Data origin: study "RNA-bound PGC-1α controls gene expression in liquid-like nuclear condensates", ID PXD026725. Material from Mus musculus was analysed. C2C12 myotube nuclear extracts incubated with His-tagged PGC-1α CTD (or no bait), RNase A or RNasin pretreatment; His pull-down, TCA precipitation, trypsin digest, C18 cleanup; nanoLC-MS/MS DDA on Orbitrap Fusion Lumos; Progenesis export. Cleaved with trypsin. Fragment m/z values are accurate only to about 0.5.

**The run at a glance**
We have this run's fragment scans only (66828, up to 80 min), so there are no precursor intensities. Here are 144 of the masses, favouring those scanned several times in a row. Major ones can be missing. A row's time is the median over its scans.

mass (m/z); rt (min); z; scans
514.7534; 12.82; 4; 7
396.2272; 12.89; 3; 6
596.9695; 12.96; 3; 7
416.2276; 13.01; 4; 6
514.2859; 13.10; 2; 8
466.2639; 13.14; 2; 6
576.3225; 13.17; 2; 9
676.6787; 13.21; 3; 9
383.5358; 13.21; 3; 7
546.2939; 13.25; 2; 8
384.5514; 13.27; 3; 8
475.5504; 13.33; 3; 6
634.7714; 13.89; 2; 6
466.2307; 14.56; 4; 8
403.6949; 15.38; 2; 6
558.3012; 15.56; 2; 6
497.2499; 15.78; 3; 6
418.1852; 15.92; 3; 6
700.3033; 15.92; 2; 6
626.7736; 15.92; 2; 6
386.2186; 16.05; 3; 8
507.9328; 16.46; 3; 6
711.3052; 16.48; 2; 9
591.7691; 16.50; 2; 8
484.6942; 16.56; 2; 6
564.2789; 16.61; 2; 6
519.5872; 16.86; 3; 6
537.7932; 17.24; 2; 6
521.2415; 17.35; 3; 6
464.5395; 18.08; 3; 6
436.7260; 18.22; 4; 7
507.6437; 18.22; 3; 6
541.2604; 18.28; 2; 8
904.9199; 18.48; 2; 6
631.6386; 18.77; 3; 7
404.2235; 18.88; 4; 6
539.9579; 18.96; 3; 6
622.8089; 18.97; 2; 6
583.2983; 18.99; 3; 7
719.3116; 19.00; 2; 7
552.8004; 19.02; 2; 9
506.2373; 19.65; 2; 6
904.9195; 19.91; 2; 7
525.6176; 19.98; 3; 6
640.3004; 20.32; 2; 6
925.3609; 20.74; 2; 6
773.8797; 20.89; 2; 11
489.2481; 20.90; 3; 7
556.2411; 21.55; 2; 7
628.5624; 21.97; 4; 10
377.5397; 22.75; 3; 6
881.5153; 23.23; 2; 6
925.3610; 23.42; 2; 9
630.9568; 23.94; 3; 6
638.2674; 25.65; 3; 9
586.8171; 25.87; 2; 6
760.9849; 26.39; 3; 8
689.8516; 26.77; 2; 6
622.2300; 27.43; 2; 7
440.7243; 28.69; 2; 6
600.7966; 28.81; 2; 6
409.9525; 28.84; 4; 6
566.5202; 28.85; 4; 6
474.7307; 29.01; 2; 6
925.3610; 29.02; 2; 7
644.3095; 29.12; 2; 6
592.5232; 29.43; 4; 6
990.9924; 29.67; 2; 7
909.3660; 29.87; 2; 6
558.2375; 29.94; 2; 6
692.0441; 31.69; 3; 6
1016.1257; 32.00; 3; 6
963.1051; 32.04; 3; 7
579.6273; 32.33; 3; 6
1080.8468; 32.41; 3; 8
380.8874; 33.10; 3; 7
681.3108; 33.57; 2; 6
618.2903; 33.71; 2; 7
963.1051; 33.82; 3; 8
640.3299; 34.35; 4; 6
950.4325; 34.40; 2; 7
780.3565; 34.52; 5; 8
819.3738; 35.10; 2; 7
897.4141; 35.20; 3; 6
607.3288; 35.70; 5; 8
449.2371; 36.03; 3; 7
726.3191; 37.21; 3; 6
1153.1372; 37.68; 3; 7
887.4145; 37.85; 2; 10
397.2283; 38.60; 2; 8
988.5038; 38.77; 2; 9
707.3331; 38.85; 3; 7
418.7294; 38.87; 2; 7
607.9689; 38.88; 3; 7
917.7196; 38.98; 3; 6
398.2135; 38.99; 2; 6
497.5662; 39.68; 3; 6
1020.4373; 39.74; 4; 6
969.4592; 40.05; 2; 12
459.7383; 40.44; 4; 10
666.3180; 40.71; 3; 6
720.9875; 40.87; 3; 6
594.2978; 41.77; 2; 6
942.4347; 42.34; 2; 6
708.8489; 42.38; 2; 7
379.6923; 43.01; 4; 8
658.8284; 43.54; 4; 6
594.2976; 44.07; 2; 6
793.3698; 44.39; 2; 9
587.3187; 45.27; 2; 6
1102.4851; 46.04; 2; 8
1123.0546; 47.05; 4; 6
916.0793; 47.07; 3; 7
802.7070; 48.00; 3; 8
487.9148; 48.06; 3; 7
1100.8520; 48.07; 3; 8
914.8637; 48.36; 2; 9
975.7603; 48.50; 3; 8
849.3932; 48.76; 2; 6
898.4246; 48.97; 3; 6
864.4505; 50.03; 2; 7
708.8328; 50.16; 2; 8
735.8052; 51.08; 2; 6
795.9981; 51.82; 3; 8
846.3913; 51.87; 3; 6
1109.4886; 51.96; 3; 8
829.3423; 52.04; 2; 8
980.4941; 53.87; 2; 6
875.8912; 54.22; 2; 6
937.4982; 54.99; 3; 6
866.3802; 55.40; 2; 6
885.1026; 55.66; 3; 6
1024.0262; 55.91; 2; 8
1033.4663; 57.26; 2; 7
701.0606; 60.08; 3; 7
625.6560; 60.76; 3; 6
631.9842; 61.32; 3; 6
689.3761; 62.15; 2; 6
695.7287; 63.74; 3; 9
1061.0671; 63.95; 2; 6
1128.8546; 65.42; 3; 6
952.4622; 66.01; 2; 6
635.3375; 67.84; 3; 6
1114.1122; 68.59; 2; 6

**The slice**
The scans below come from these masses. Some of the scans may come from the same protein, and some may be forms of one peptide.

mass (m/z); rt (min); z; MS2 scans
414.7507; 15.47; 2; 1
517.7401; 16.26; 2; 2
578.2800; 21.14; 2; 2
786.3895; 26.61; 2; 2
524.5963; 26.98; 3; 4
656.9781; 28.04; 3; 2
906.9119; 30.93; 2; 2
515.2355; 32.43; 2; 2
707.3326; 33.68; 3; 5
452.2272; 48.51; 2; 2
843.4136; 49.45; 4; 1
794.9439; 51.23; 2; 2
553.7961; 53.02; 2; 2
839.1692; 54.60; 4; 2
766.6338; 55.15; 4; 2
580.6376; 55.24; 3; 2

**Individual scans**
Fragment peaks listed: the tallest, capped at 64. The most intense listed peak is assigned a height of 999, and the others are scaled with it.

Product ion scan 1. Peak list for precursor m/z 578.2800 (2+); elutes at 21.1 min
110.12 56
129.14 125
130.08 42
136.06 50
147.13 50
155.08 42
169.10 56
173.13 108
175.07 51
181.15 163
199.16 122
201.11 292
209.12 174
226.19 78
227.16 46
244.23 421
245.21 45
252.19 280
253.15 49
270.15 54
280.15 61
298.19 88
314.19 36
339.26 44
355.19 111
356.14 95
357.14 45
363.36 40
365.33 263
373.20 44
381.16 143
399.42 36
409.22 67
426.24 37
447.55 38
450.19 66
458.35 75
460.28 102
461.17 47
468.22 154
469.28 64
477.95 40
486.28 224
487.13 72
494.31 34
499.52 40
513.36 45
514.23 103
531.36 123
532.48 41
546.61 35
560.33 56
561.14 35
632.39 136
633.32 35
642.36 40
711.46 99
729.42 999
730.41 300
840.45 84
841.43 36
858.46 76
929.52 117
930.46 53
Identified fragments: y1-18 = 129.14; y1 = 147.13; a2 = 199.16; b2-18 = 209.12; y2-18 = 226.19; y2 = 244.23; a3 = 270.15; b3-18 = 280.15; b3 = 298.19; y3-18 = 355.19; y7^2+ = 365.33; y3 = 373.20; b4-18 = 409.22; y4 = 460.28; y5-18 = 513.36; y5-17 or y10^2+ = 514.23; y5 = 531.36; y5 isotope = 532.48; y6 = 632.39; y6 isotope = 633.32; y7-18 = 711.46; y7 = 729.42; y7 isotope = 730.41; y8-18 = 840.45; y8 = 858.46; y9 = 929.52; y9 isotope = 930.46
Top candidate: EPAEPTASEPK
Confidence: 99%
Not ruled out: nothing close
Protein: PDZ and LIM domain protein 4 (Pdlim4, P70271)

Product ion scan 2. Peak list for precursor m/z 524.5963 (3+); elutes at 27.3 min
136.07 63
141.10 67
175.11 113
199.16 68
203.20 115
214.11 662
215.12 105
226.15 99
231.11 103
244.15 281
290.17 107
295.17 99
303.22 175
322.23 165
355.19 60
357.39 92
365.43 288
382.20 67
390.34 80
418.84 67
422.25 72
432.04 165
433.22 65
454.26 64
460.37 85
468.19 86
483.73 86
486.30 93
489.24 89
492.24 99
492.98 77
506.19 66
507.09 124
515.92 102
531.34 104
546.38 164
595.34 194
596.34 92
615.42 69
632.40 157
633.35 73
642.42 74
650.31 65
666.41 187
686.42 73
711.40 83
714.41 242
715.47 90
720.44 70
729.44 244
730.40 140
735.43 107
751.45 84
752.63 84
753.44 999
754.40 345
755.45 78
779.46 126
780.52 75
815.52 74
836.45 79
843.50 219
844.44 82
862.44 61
Compared with scan 1, the neutral mass is about 416.22 Da heavier. Recurring here: scan 1's y2, y4, y5, y6, y7 and y7^2+. Shifted by that mass: that scan's b3 to 714.41 (b6 here).
Identified fragments: y2 = 244.15; b5^2+ = 322.23; y3-18 = 355.19; y7^2+ = 365.43; b7^2+ = 422.25; y4 = 460.37; y5 = 531.34; b4 = 546.38; y6 = 632.40; y6 isotope = 633.35; a6 = 686.42; y7-18 = 711.40; b6 = 714.41; b6 isotope = 715.47; y7 = 729.44; y7 isotope = 730.40; b7 = 843.50; b7 isotope = 844.44
Top candidate: M(+15.99)LREPAEPTASEPK
Confidence: 99%
Not ruled out: nothing close
Protein: PDZ and LIM domain protein 4 (Pdlim4, P70271)

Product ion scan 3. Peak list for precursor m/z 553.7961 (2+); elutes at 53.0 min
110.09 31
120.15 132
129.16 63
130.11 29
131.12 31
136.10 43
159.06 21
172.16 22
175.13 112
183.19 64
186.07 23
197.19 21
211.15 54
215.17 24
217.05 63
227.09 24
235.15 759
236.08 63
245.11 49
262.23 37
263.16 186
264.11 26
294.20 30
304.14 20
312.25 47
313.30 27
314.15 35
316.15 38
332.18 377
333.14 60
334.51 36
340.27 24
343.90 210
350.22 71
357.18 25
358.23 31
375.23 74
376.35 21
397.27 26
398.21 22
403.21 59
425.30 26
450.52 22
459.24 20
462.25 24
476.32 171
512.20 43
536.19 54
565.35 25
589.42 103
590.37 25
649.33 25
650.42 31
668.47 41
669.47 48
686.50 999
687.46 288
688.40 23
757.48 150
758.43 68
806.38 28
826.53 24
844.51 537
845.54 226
Identified fragments: imm F = 120.15; y1 = 175.13; a2 = 235.15; y2 = 262.23; b2 = 263.16; b3-18 = 332.18; y6^2+ = 343.90; b3 = 350.22; y3-17 = 358.23; y3 = 375.23; y3 isotope = 376.35; b4-18 = 403.21; y4 = 476.32; y5 = 589.42; y5 isotope = 590.37; y6-18 = 668.47; y6-17 = 669.47; y6 = 686.50; y6 isotope = 687.46; y7 = 757.48; y7 isotope = 758.43; y8-18 = 826.53; y8 = 844.51
Top candidate: DFSAPLTISR
Confidence: 99%
Not ruled out: nothing close
Protein: PDZ and LIM domain protein 4 (Pdlim4, P70271)

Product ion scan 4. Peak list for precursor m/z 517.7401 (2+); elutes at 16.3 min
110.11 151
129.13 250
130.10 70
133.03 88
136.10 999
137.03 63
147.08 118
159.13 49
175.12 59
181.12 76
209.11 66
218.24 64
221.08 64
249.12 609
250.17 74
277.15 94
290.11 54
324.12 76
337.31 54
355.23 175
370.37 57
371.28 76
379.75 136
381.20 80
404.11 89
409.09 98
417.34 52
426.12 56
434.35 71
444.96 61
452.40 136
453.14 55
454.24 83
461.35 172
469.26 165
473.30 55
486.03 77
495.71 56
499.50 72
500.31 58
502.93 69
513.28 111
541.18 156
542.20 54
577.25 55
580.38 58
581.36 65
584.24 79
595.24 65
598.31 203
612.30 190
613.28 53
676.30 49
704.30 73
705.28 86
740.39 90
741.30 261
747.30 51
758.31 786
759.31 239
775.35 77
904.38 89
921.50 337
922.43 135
Identified fragments: imm H = 110.11; y1-18 = 129.13; imm Y = 136.10; y1 = 147.08; y2 = 218.24; a2 = 249.12; b2 = 277.15; y3 = 355.23; y6^2+ = 379.75; a3 or b6^2+ = 409.09; y7^2+ = 461.35; y4 = 469.26; y5-18 = 580.38; y5-17 = 581.36; y5 = 598.31; y6-18 = 740.39; y6-17 = 741.30; y6 = 758.31; y6 isotope = 759.31; y7-17 = 904.38; y7 = 921.50; y7 isotope = 922.43
Top candidate: LYC(+57.02)ENHAK
Confidence: 99%
Not ruled out: nothing close
Protein: PDZ and LIM domain protein 4 (Pdlim4, P70271)

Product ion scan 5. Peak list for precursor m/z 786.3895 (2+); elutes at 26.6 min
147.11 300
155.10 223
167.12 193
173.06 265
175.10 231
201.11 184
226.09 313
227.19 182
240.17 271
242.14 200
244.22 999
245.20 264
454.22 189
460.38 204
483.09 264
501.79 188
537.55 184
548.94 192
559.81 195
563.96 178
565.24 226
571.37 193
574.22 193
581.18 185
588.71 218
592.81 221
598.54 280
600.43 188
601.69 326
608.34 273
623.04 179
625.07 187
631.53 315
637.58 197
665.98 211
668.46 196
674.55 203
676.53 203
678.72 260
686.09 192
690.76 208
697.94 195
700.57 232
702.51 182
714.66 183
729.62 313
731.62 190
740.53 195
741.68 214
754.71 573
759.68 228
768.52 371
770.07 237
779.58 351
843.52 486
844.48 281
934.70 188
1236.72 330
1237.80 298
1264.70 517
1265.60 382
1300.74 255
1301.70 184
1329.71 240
The same neutral mass as scan 2, at another charge. Shared peaks include scan 2's b6, b7, y2, y4 and y7.
Identified fragments: y1 = 147.11; y2-18 = 226.09; y2 = 244.22; y4 = 460.38; b6 = 714.66; y7 = 729.62; b7 = 843.52; b7 isotope = 844.48
Top candidate: M(+15.99)LREPAEPTASEPK
Confidence: 90%
Not ruled out: nothing close
Protein: PDZ and LIM domain protein 4 (Pdlim4, P70271)

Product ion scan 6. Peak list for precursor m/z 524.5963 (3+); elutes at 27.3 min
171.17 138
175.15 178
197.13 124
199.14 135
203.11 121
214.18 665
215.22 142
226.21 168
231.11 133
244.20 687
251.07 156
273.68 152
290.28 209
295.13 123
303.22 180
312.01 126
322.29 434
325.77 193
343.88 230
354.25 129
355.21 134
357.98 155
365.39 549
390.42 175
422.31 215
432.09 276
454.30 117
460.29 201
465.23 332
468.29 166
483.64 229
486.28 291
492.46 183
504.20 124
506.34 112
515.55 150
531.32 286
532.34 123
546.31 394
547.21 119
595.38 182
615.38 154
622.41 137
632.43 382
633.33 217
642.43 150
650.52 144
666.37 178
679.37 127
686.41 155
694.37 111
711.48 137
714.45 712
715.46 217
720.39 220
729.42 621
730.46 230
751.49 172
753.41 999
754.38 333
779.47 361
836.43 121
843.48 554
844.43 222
The same precursor as scan 2 and at about the same time. Shared peaks include that scan's b7, b7^2+, y2, y4, y5, y6, y7 and y7^2+.
Identified fragments: y2-18 = 226.21; y2 = 244.20; b4^2+ = 273.68; b5^2+ = 322.29; y3-18 = 355.21; y7^2+ = 365.39; b7^2+ = 422.31; y4 = 460.29; y9^2+ = 465.23; y5 = 531.32; y5 isotope = 532.34; b4 = 546.31; b4 isotope = 547.21; y6-17 or a5 = 615.38; y6 = 632.43; a6 = 686.41; b6 = 714.45; b6 isotope = 715.46; y7 = 729.42; y7 isotope = 730.46; b7 = 843.48; b7 isotope = 844.43
Top candidate: M(+15.99)LREPAEPTASEPK
Confidence: 99%
Not ruled out: nothing close
Protein: PDZ and LIM domain protein 4 (Pdlim4, P70271)

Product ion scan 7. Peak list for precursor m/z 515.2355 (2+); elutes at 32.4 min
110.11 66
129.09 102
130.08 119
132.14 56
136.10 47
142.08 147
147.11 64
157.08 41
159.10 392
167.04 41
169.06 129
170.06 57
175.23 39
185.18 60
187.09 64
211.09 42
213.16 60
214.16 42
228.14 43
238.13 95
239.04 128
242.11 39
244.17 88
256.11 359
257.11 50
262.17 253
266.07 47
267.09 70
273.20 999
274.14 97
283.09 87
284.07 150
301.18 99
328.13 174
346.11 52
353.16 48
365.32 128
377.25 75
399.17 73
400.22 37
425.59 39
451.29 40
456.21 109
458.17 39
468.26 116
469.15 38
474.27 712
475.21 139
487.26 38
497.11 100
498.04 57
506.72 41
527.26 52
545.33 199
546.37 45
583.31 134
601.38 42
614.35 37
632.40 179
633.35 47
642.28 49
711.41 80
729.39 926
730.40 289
Identified fragments: y1-18 = 129.09; y1-17 = 130.08; y1 = 147.11; imm W = 159.10; y2-18 = 244.17; y2 = 262.17; a2 = 273.20; b2-18 = 283.09; b2-17 = 284.07; b2 = 301.18; y7^2+ = 365.32; y3 = 377.25; y4-18 = 456.21; b4-17 = 468.26; b4-17 isotope = 469.15; y4 = 474.27; y4 isotope = 475.21; y5-18 = 527.26; y5 = 545.33; y5 isotope = 546.37; y6-18 = 614.35; y6 = 632.40; y6 isotope = 633.35; y7-18 = 711.41; y7 = 729.39; y7 isotope = 730.40
Top candidate: NWPSAPDDK
Confidence: 99%
Not ruled out: nothing close
Protein: PDZ and LIM domain protein 4 (Pdlim4, P70271)

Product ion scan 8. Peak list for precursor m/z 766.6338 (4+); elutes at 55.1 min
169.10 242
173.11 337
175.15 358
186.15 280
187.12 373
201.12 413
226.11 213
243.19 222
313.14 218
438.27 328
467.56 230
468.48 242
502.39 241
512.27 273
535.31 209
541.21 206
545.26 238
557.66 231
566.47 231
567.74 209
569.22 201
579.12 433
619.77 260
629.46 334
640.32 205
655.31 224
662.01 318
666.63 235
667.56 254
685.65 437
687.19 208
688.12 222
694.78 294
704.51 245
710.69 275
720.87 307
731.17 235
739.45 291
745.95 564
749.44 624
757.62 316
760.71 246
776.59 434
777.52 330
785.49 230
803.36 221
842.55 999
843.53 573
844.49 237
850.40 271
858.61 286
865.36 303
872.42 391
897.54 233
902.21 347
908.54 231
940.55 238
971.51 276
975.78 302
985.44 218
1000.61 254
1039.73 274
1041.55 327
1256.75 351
Identified fragments: a2 = 173.11; y1 = 175.15; b2 = 201.12; y12^2+ = 685.65; y13^2+ = 720.87; b13-18^2+ = 739.45; b14-18^2+ = 803.36; y7 = 842.55; y7 isotope = 843.53; y15^2+ = 858.61; b8 = 872.42; y16^2+ = 902.21; y17^2+ = 975.78; y18^2+ = 1039.73; y9 = 1041.55; y11 = 1256.75
Top candidate: AEGENKDQNQFSFQALSQAKPEVTLQR
Confidence: 99%
Not ruled out: nothing close
Protein: Mitochondrial nucleoid-associated protein 1 (Mtnap1, Q6PIX9)

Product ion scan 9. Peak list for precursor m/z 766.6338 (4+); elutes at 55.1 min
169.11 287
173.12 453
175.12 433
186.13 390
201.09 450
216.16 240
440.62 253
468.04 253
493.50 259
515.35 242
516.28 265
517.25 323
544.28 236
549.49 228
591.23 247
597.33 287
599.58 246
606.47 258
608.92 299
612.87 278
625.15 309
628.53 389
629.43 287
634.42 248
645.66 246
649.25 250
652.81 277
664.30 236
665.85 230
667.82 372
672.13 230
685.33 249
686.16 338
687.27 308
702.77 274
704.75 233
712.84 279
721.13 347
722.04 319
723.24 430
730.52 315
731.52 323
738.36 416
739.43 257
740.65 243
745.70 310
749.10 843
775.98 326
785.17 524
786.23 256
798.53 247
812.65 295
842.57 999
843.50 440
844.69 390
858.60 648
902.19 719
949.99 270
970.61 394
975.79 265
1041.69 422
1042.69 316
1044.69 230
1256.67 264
Same precursor as scan 8 and at about the same time. Shared peaks include that scan's y7, y9, y11, y12^2+, y13^2+, y15^2+, y16^2+ and y17^2+.
Identified fragments: a2 = 173.12; y1 = 175.12; b2 = 201.09; y4 = 517.25; y12^2+ = 685.33; y13^2+ = 721.13; y19^3+ = 731.52; y14^2+ = 785.17; b14^2+ or y21^3+ = 812.65; y7 = 842.57; y7 isotope = 843.50; y15^2+ = 858.60; y16^2+ = 902.19; y8 = 970.61; y17^2+ = 975.79; y9 = 1041.69; y9 isotope = 1042.69; y11 = 1256.67
Top candidate: AEGENKDQNQFSFQALSQAKPEVTLQR
Confidence: 99%
Not ruled out: nothing close
Protein: Mitochondrial nucleoid-associated protein 1 (Mtnap1, Q6PIX9)

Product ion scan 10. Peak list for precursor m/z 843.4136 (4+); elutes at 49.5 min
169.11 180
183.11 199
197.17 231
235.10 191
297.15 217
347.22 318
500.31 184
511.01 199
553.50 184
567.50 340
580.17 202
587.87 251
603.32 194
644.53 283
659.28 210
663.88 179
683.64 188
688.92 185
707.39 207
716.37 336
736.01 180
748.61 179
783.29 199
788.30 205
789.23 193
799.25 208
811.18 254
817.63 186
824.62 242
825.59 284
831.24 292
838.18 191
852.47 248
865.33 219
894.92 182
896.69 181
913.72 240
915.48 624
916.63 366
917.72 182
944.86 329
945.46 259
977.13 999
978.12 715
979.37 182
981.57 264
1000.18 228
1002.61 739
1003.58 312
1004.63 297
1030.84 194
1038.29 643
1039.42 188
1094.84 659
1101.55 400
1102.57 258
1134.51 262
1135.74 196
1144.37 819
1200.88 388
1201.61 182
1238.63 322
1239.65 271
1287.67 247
Identified fragments: a2 = 183.11; y3 = 347.22; b11^2+ = 567.50; b6 = 659.28; b7 = 716.37; y9 = 915.48; y9 isotope = 916.63; y19^2+ = 977.13; y10 = 1002.61; y10 isotope = 1003.58; y11 = 1101.55; y11 isotope = 1102.57; y12 = 1238.63; y12 isotope = 1239.65; b13-18 = 1287.67
Top candidate: LPVPHN(+0.98)GSSNEATLPAQM(+15.99)SALHVSPPTSADTAR
Confidence: 75%
Not ruled out: nothing close
Protein: PDZ and LIM domain protein 4 (Pdlim4, P70271), if the peptide is right

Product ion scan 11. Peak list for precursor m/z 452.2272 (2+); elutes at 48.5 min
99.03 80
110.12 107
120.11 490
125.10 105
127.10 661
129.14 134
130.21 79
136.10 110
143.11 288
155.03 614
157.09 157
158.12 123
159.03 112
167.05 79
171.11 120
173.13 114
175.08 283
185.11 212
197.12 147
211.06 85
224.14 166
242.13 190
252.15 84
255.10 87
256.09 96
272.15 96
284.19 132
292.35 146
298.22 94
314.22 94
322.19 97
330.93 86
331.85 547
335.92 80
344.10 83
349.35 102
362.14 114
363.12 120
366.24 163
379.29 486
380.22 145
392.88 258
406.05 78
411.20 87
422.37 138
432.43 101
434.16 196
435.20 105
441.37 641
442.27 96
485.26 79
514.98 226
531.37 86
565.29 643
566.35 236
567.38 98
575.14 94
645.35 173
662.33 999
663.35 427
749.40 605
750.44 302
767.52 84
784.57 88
Identified fragments: imm F = 120.11; a2 = 127.10; b2 = 155.03; y1-18 = 157.09; y1 = 175.08; b3-18 = 224.14; b3 = 242.13; y2 = 322.19; y5^2+ = 331.85; y3-17 = 362.14; y3 = 379.29; y3 isotope = 380.22; y4 = 565.29; y4 isotope = 566.35; y5-17 = 645.35; y5 = 662.33; y5 isotope = 663.35; y6 = 749.40; y6 isotope = 750.44
Top candidate: GPSPWGFR
Confidence: 99%
Not ruled out: nothing close
Protein: PDZ and LIM domain protein 4 (Pdlim4, P70271)

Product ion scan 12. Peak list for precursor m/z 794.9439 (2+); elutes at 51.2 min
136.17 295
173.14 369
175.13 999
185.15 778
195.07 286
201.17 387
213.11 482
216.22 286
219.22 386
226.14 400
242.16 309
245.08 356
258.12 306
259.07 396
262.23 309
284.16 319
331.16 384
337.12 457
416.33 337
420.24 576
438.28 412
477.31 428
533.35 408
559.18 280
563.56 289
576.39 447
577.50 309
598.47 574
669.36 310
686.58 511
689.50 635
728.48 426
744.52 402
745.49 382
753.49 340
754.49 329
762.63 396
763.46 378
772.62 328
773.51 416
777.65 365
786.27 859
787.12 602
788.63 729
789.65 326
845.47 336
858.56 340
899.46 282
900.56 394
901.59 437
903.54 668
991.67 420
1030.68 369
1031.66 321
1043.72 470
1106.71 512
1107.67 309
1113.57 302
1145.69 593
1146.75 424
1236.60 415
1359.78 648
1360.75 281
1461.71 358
Compared with scan 3, the neutral mass is about 482.30 Da heavier. Shared peaks include scan 3's y1, y2 and y6.
Identified fragments: y1 = 175.13; b2-18 = 195.07; y2 = 262.23; b6 = 598.47; y6 = 686.58; parent-18^2+ = 786.27; b9 = 903.54; y9 = 991.67; y10 = 1106.71; y10 isotope = 1107.67
Top candidate: LVGGRDFSAPLTISR
Confidence: 99%
Not ruled out: nothing close
Protein: PDZ and LIM domain protein 4 (Pdlim4, P70271)

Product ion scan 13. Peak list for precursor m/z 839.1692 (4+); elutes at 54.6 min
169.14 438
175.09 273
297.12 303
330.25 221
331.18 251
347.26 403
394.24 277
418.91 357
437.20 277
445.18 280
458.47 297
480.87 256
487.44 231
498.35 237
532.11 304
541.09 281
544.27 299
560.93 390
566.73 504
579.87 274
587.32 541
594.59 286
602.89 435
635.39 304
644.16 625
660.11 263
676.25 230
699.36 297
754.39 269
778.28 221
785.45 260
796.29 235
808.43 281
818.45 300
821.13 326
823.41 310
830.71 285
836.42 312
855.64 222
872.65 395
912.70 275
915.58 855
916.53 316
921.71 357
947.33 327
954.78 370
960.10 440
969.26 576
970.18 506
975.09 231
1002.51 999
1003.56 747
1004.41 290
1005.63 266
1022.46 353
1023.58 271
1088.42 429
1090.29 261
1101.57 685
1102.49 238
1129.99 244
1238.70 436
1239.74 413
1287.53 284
Identified fragments: y1 = 175.09; y3 = 347.26; y4-17 or b9^2+ = 445.18; y9^2+ = 458.47; b5 = 544.27; b11^2+ = 566.73; b8-17 = 785.45; y8 = 818.45; y16^2+ = 821.13; y9 = 915.58; y9 isotope = 916.53; y19^2+ = 969.26; y10 = 1002.51; y11 = 1101.57; y11 isotope = 1102.49; y12 = 1238.70; y12 isotope = 1239.74
Top candidate: LPVPHNGSSNEATLPAQMSALHVSPPTSADTAR
Confidence: 90%
Not ruled out: nothing close
Protein: PDZ and LIM domain protein 4 (Pdlim4, P70271)

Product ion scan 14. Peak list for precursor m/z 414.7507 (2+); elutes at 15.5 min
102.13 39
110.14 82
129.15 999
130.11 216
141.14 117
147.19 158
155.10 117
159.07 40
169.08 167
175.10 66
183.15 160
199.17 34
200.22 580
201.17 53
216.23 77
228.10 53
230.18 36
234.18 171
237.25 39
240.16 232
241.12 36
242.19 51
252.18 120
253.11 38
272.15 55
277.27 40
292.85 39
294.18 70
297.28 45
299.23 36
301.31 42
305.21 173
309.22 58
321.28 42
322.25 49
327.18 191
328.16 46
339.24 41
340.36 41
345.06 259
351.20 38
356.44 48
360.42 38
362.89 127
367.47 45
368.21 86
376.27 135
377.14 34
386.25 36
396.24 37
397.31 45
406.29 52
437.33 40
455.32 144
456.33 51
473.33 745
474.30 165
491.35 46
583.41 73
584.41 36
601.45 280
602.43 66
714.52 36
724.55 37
Identified fragments: y1-18 = 129.15; y1 = 147.19; a2 = 200.22; y2-18 = 216.23; b2 = 228.10; y2 = 234.18; y3 = 305.21; b3-17 = 339.24; y4 = 376.27; y4 isotope = 377.14; y5-18 = 455.32; y5 = 473.33; y5 isotope = 474.30; y6-18 = 583.41; y6 = 601.45; y6 isotope = 602.43; y7 = 714.52
Top candidate: NLKPAASK
Confidence: 99%
Not ruled out: nothing close
Protein: PDZ and LIM domain protein 4 (Pdlim4, P70271)

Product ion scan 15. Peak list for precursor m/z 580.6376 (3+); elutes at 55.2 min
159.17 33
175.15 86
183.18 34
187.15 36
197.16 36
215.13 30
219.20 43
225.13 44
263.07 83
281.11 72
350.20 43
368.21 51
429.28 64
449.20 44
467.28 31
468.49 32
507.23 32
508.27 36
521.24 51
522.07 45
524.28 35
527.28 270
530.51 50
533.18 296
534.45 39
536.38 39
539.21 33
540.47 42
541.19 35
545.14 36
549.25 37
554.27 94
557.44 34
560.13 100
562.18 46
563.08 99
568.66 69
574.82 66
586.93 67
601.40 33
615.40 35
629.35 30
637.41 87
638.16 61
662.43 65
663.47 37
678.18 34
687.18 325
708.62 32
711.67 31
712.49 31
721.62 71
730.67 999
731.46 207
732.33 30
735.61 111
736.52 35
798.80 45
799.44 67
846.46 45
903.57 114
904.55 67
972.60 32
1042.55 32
Identified fragments: imm W = 159.17; y1 = 175.15; b2-18 = 263.07; b2 = 281.11; b3-18 = 350.20; b3 = 368.21; b4 = 467.28; y9^2+ = 530.51; y14^3+ = 533.18; y10^2+ = 586.93; y11^2+ = 637.41; y5 = 662.43; y12^2+ = 687.18; y13^2+ = 730.67; y7 = 846.46; y8 = 903.57; y8 isotope = 904.55
Top candidate: (+42.01)-THSVTLRGPSPWGFR
Confidence: 99%
Not ruled out: nothing close
Protein: PDZ and LIM domain protein 4 (Pdlim4, P70271)

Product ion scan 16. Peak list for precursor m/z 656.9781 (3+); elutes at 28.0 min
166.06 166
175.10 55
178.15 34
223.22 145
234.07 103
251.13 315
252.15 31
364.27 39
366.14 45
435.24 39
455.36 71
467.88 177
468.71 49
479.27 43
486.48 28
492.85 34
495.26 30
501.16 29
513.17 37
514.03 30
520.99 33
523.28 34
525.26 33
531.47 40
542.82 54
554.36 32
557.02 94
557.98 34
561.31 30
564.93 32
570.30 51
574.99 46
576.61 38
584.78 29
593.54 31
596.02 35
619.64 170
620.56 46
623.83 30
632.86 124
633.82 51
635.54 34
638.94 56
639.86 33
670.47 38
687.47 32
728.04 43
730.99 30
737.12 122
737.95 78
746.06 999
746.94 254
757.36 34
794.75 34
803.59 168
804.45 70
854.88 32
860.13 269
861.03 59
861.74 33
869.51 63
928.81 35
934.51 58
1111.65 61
Identified fragments: y2^2+ = 166.06; y1 = 175.10; a2 = 223.22; b2-17 = 234.07; b2 = 251.13; b3 = 364.27; y8^2+ = 467.88; b4 = 479.27; y9^2+ = 525.26; y16^3+ = 619.64; y11^2+ or b11-18^2+ = 632.86; y13-18^2+ or y13-17^2+ = 737.12; y13^2+ = 746.06; y14^2+ = 803.59; y15^2+ = 860.13; y8 = 934.51
Top candidate: IHIDPESQDC(+57.02)SPATSRR
Confidence: 99%
Not ruled out: nothing close
Protein: PDZ and LIM domain protein 4 (Pdlim4, P70271)

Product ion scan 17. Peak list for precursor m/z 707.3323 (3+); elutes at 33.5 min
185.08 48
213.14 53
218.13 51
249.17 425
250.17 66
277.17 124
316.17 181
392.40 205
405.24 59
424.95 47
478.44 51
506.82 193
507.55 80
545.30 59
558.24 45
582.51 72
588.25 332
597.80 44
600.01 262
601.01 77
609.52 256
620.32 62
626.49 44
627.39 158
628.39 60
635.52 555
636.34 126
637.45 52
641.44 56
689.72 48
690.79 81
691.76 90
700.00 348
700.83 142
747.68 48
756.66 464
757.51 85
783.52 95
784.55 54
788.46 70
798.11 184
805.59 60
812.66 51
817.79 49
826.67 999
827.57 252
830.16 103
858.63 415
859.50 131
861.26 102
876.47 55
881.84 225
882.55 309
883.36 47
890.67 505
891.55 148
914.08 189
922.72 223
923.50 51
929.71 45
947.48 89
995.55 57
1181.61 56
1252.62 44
Identified fragments: a2 = 249.17; b2 = 277.17; y8^2+ = 392.40; b3 = 405.24; y10^2+ = 478.44; y11^2+ = 506.82; y13^2+ = 600.01; b5 or y7-18 = 609.52; y14-18^2+ = 626.49; y7 = 627.39; y7 isotope = 628.39; y14^2+ = 635.52; y15^2+ = 700.00; y16^2+ = 756.66; y8 = 783.52; y8 isotope = 784.55; y17^2+ = 830.16; y18^2+ = 858.63; y19^2+ or b8 = 922.72; y11-17 = 995.55; y13-17 = 1181.61
Top candidate: YLQGM(+15.99)LEAGEGGDRPGSGGPR
Confidence: 99%
Not ruled out: nothing close
Protein: PDZ and LIM domain protein 4 (Pdlim4, P70271)

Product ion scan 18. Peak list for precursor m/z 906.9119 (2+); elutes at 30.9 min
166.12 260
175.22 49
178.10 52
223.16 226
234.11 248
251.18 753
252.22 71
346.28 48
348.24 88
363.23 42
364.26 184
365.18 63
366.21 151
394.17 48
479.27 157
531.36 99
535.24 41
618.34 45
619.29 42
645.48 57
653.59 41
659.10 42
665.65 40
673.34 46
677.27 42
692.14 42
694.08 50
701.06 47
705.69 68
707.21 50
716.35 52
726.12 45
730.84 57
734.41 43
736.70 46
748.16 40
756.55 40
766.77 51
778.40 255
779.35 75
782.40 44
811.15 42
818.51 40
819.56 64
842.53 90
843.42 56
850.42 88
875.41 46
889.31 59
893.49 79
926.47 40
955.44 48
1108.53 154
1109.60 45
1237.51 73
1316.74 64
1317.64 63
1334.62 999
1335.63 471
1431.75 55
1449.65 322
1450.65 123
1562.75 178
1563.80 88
Relative to scan 16, this peptide measures about 156.10 Da lighter. Shared peaks include that scan's b2, b3, b4 and y1. Moved by the same mass: that scan's y8 to 778.40 (y7 here).
Identified fragments: y1 = 175.22; a2 = 223.16; b2 = 251.18; y3 = 363.23; b3 = 364.26; b3 isotope = 365.18; b4 = 479.27; y5 = 531.36; y6 = 618.34; y7 = 778.40; y7 isotope = 779.35; y15^2+ = 850.42; y8-18 = 875.41; y8 = 893.49; y10 = 1108.53; y10 isotope = 1109.60; y11 = 1237.51; y12-18 = 1316.74; y12 = 1334.62; y12 isotope = 1335.63; y13-18 = 1431.75; y13 = 1449.65; y14 = 1562.75; y14 isotope = 1563.80
Top candidate: IHIDPESQDC(+57.02)SPATSR
Confidence: 99%
Not ruled out: nothing close
Protein: PDZ and LIM domain protein 4 (Pdlim4, P70271)

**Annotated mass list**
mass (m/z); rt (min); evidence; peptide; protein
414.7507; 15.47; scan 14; NLKPAASK; Pdlim4
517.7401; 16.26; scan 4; LYC(+57.02)ENHAK; Pdlim4
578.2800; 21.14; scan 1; EPAEPTASEPK; Pdlim4
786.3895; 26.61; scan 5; M(+15.99)LREPAEPTASEPK; Pdlim4
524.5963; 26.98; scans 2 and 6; M(+15.99)LREPAEPTASEPK; Pdlim4
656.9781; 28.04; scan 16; IHIDPESQDC(+57.02)SPATSRR; Pdlim4
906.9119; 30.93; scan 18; IHIDPESQDC(+57.02)SPATSR; Pdlim4
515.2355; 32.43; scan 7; NWPSAPDDK; Pdlim4
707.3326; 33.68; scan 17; YLQGM(+15.99)LEAGEGGDRPGSGGPR; Pdlim4
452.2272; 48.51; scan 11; GPSPWGFR; Pdlim4
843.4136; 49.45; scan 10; LPVPHN(+0.98)GSSNEATLPAQM(+15.99)SALHVSPPTSADTAR (uncertain); Pdlim4, if the peptide is right
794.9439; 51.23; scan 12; LVGGRDFSAPLTISR; Pdlim4
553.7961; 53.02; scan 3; DFSAPLTISR; Pdlim4
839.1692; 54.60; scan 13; LPVPHNGSSNEATLPAQMSALHVSPPTSADTAR; Pdlim4
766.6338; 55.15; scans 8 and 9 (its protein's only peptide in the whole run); AEGENKDQNQFSFQALSQAKPEVTLQR; Mtnap1 (rests on one peptide)
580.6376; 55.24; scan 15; (+42.01)-THSVTLRGPSPWGFR; Pdlim4

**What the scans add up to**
- Scans 1, 2, 3, 4, 5, 6, 7, 11, 12, 13, 14, 15, 16, 17 and 18: 13 peptides of PDZ and LIM domain protein 4 (Pdlim4, P70271). These scans cover residues 2-31, 87-95, 101-117, 142-174, 193-206, 213-241 and 300-307 of its 330 residues. Scan 10 may belong here too.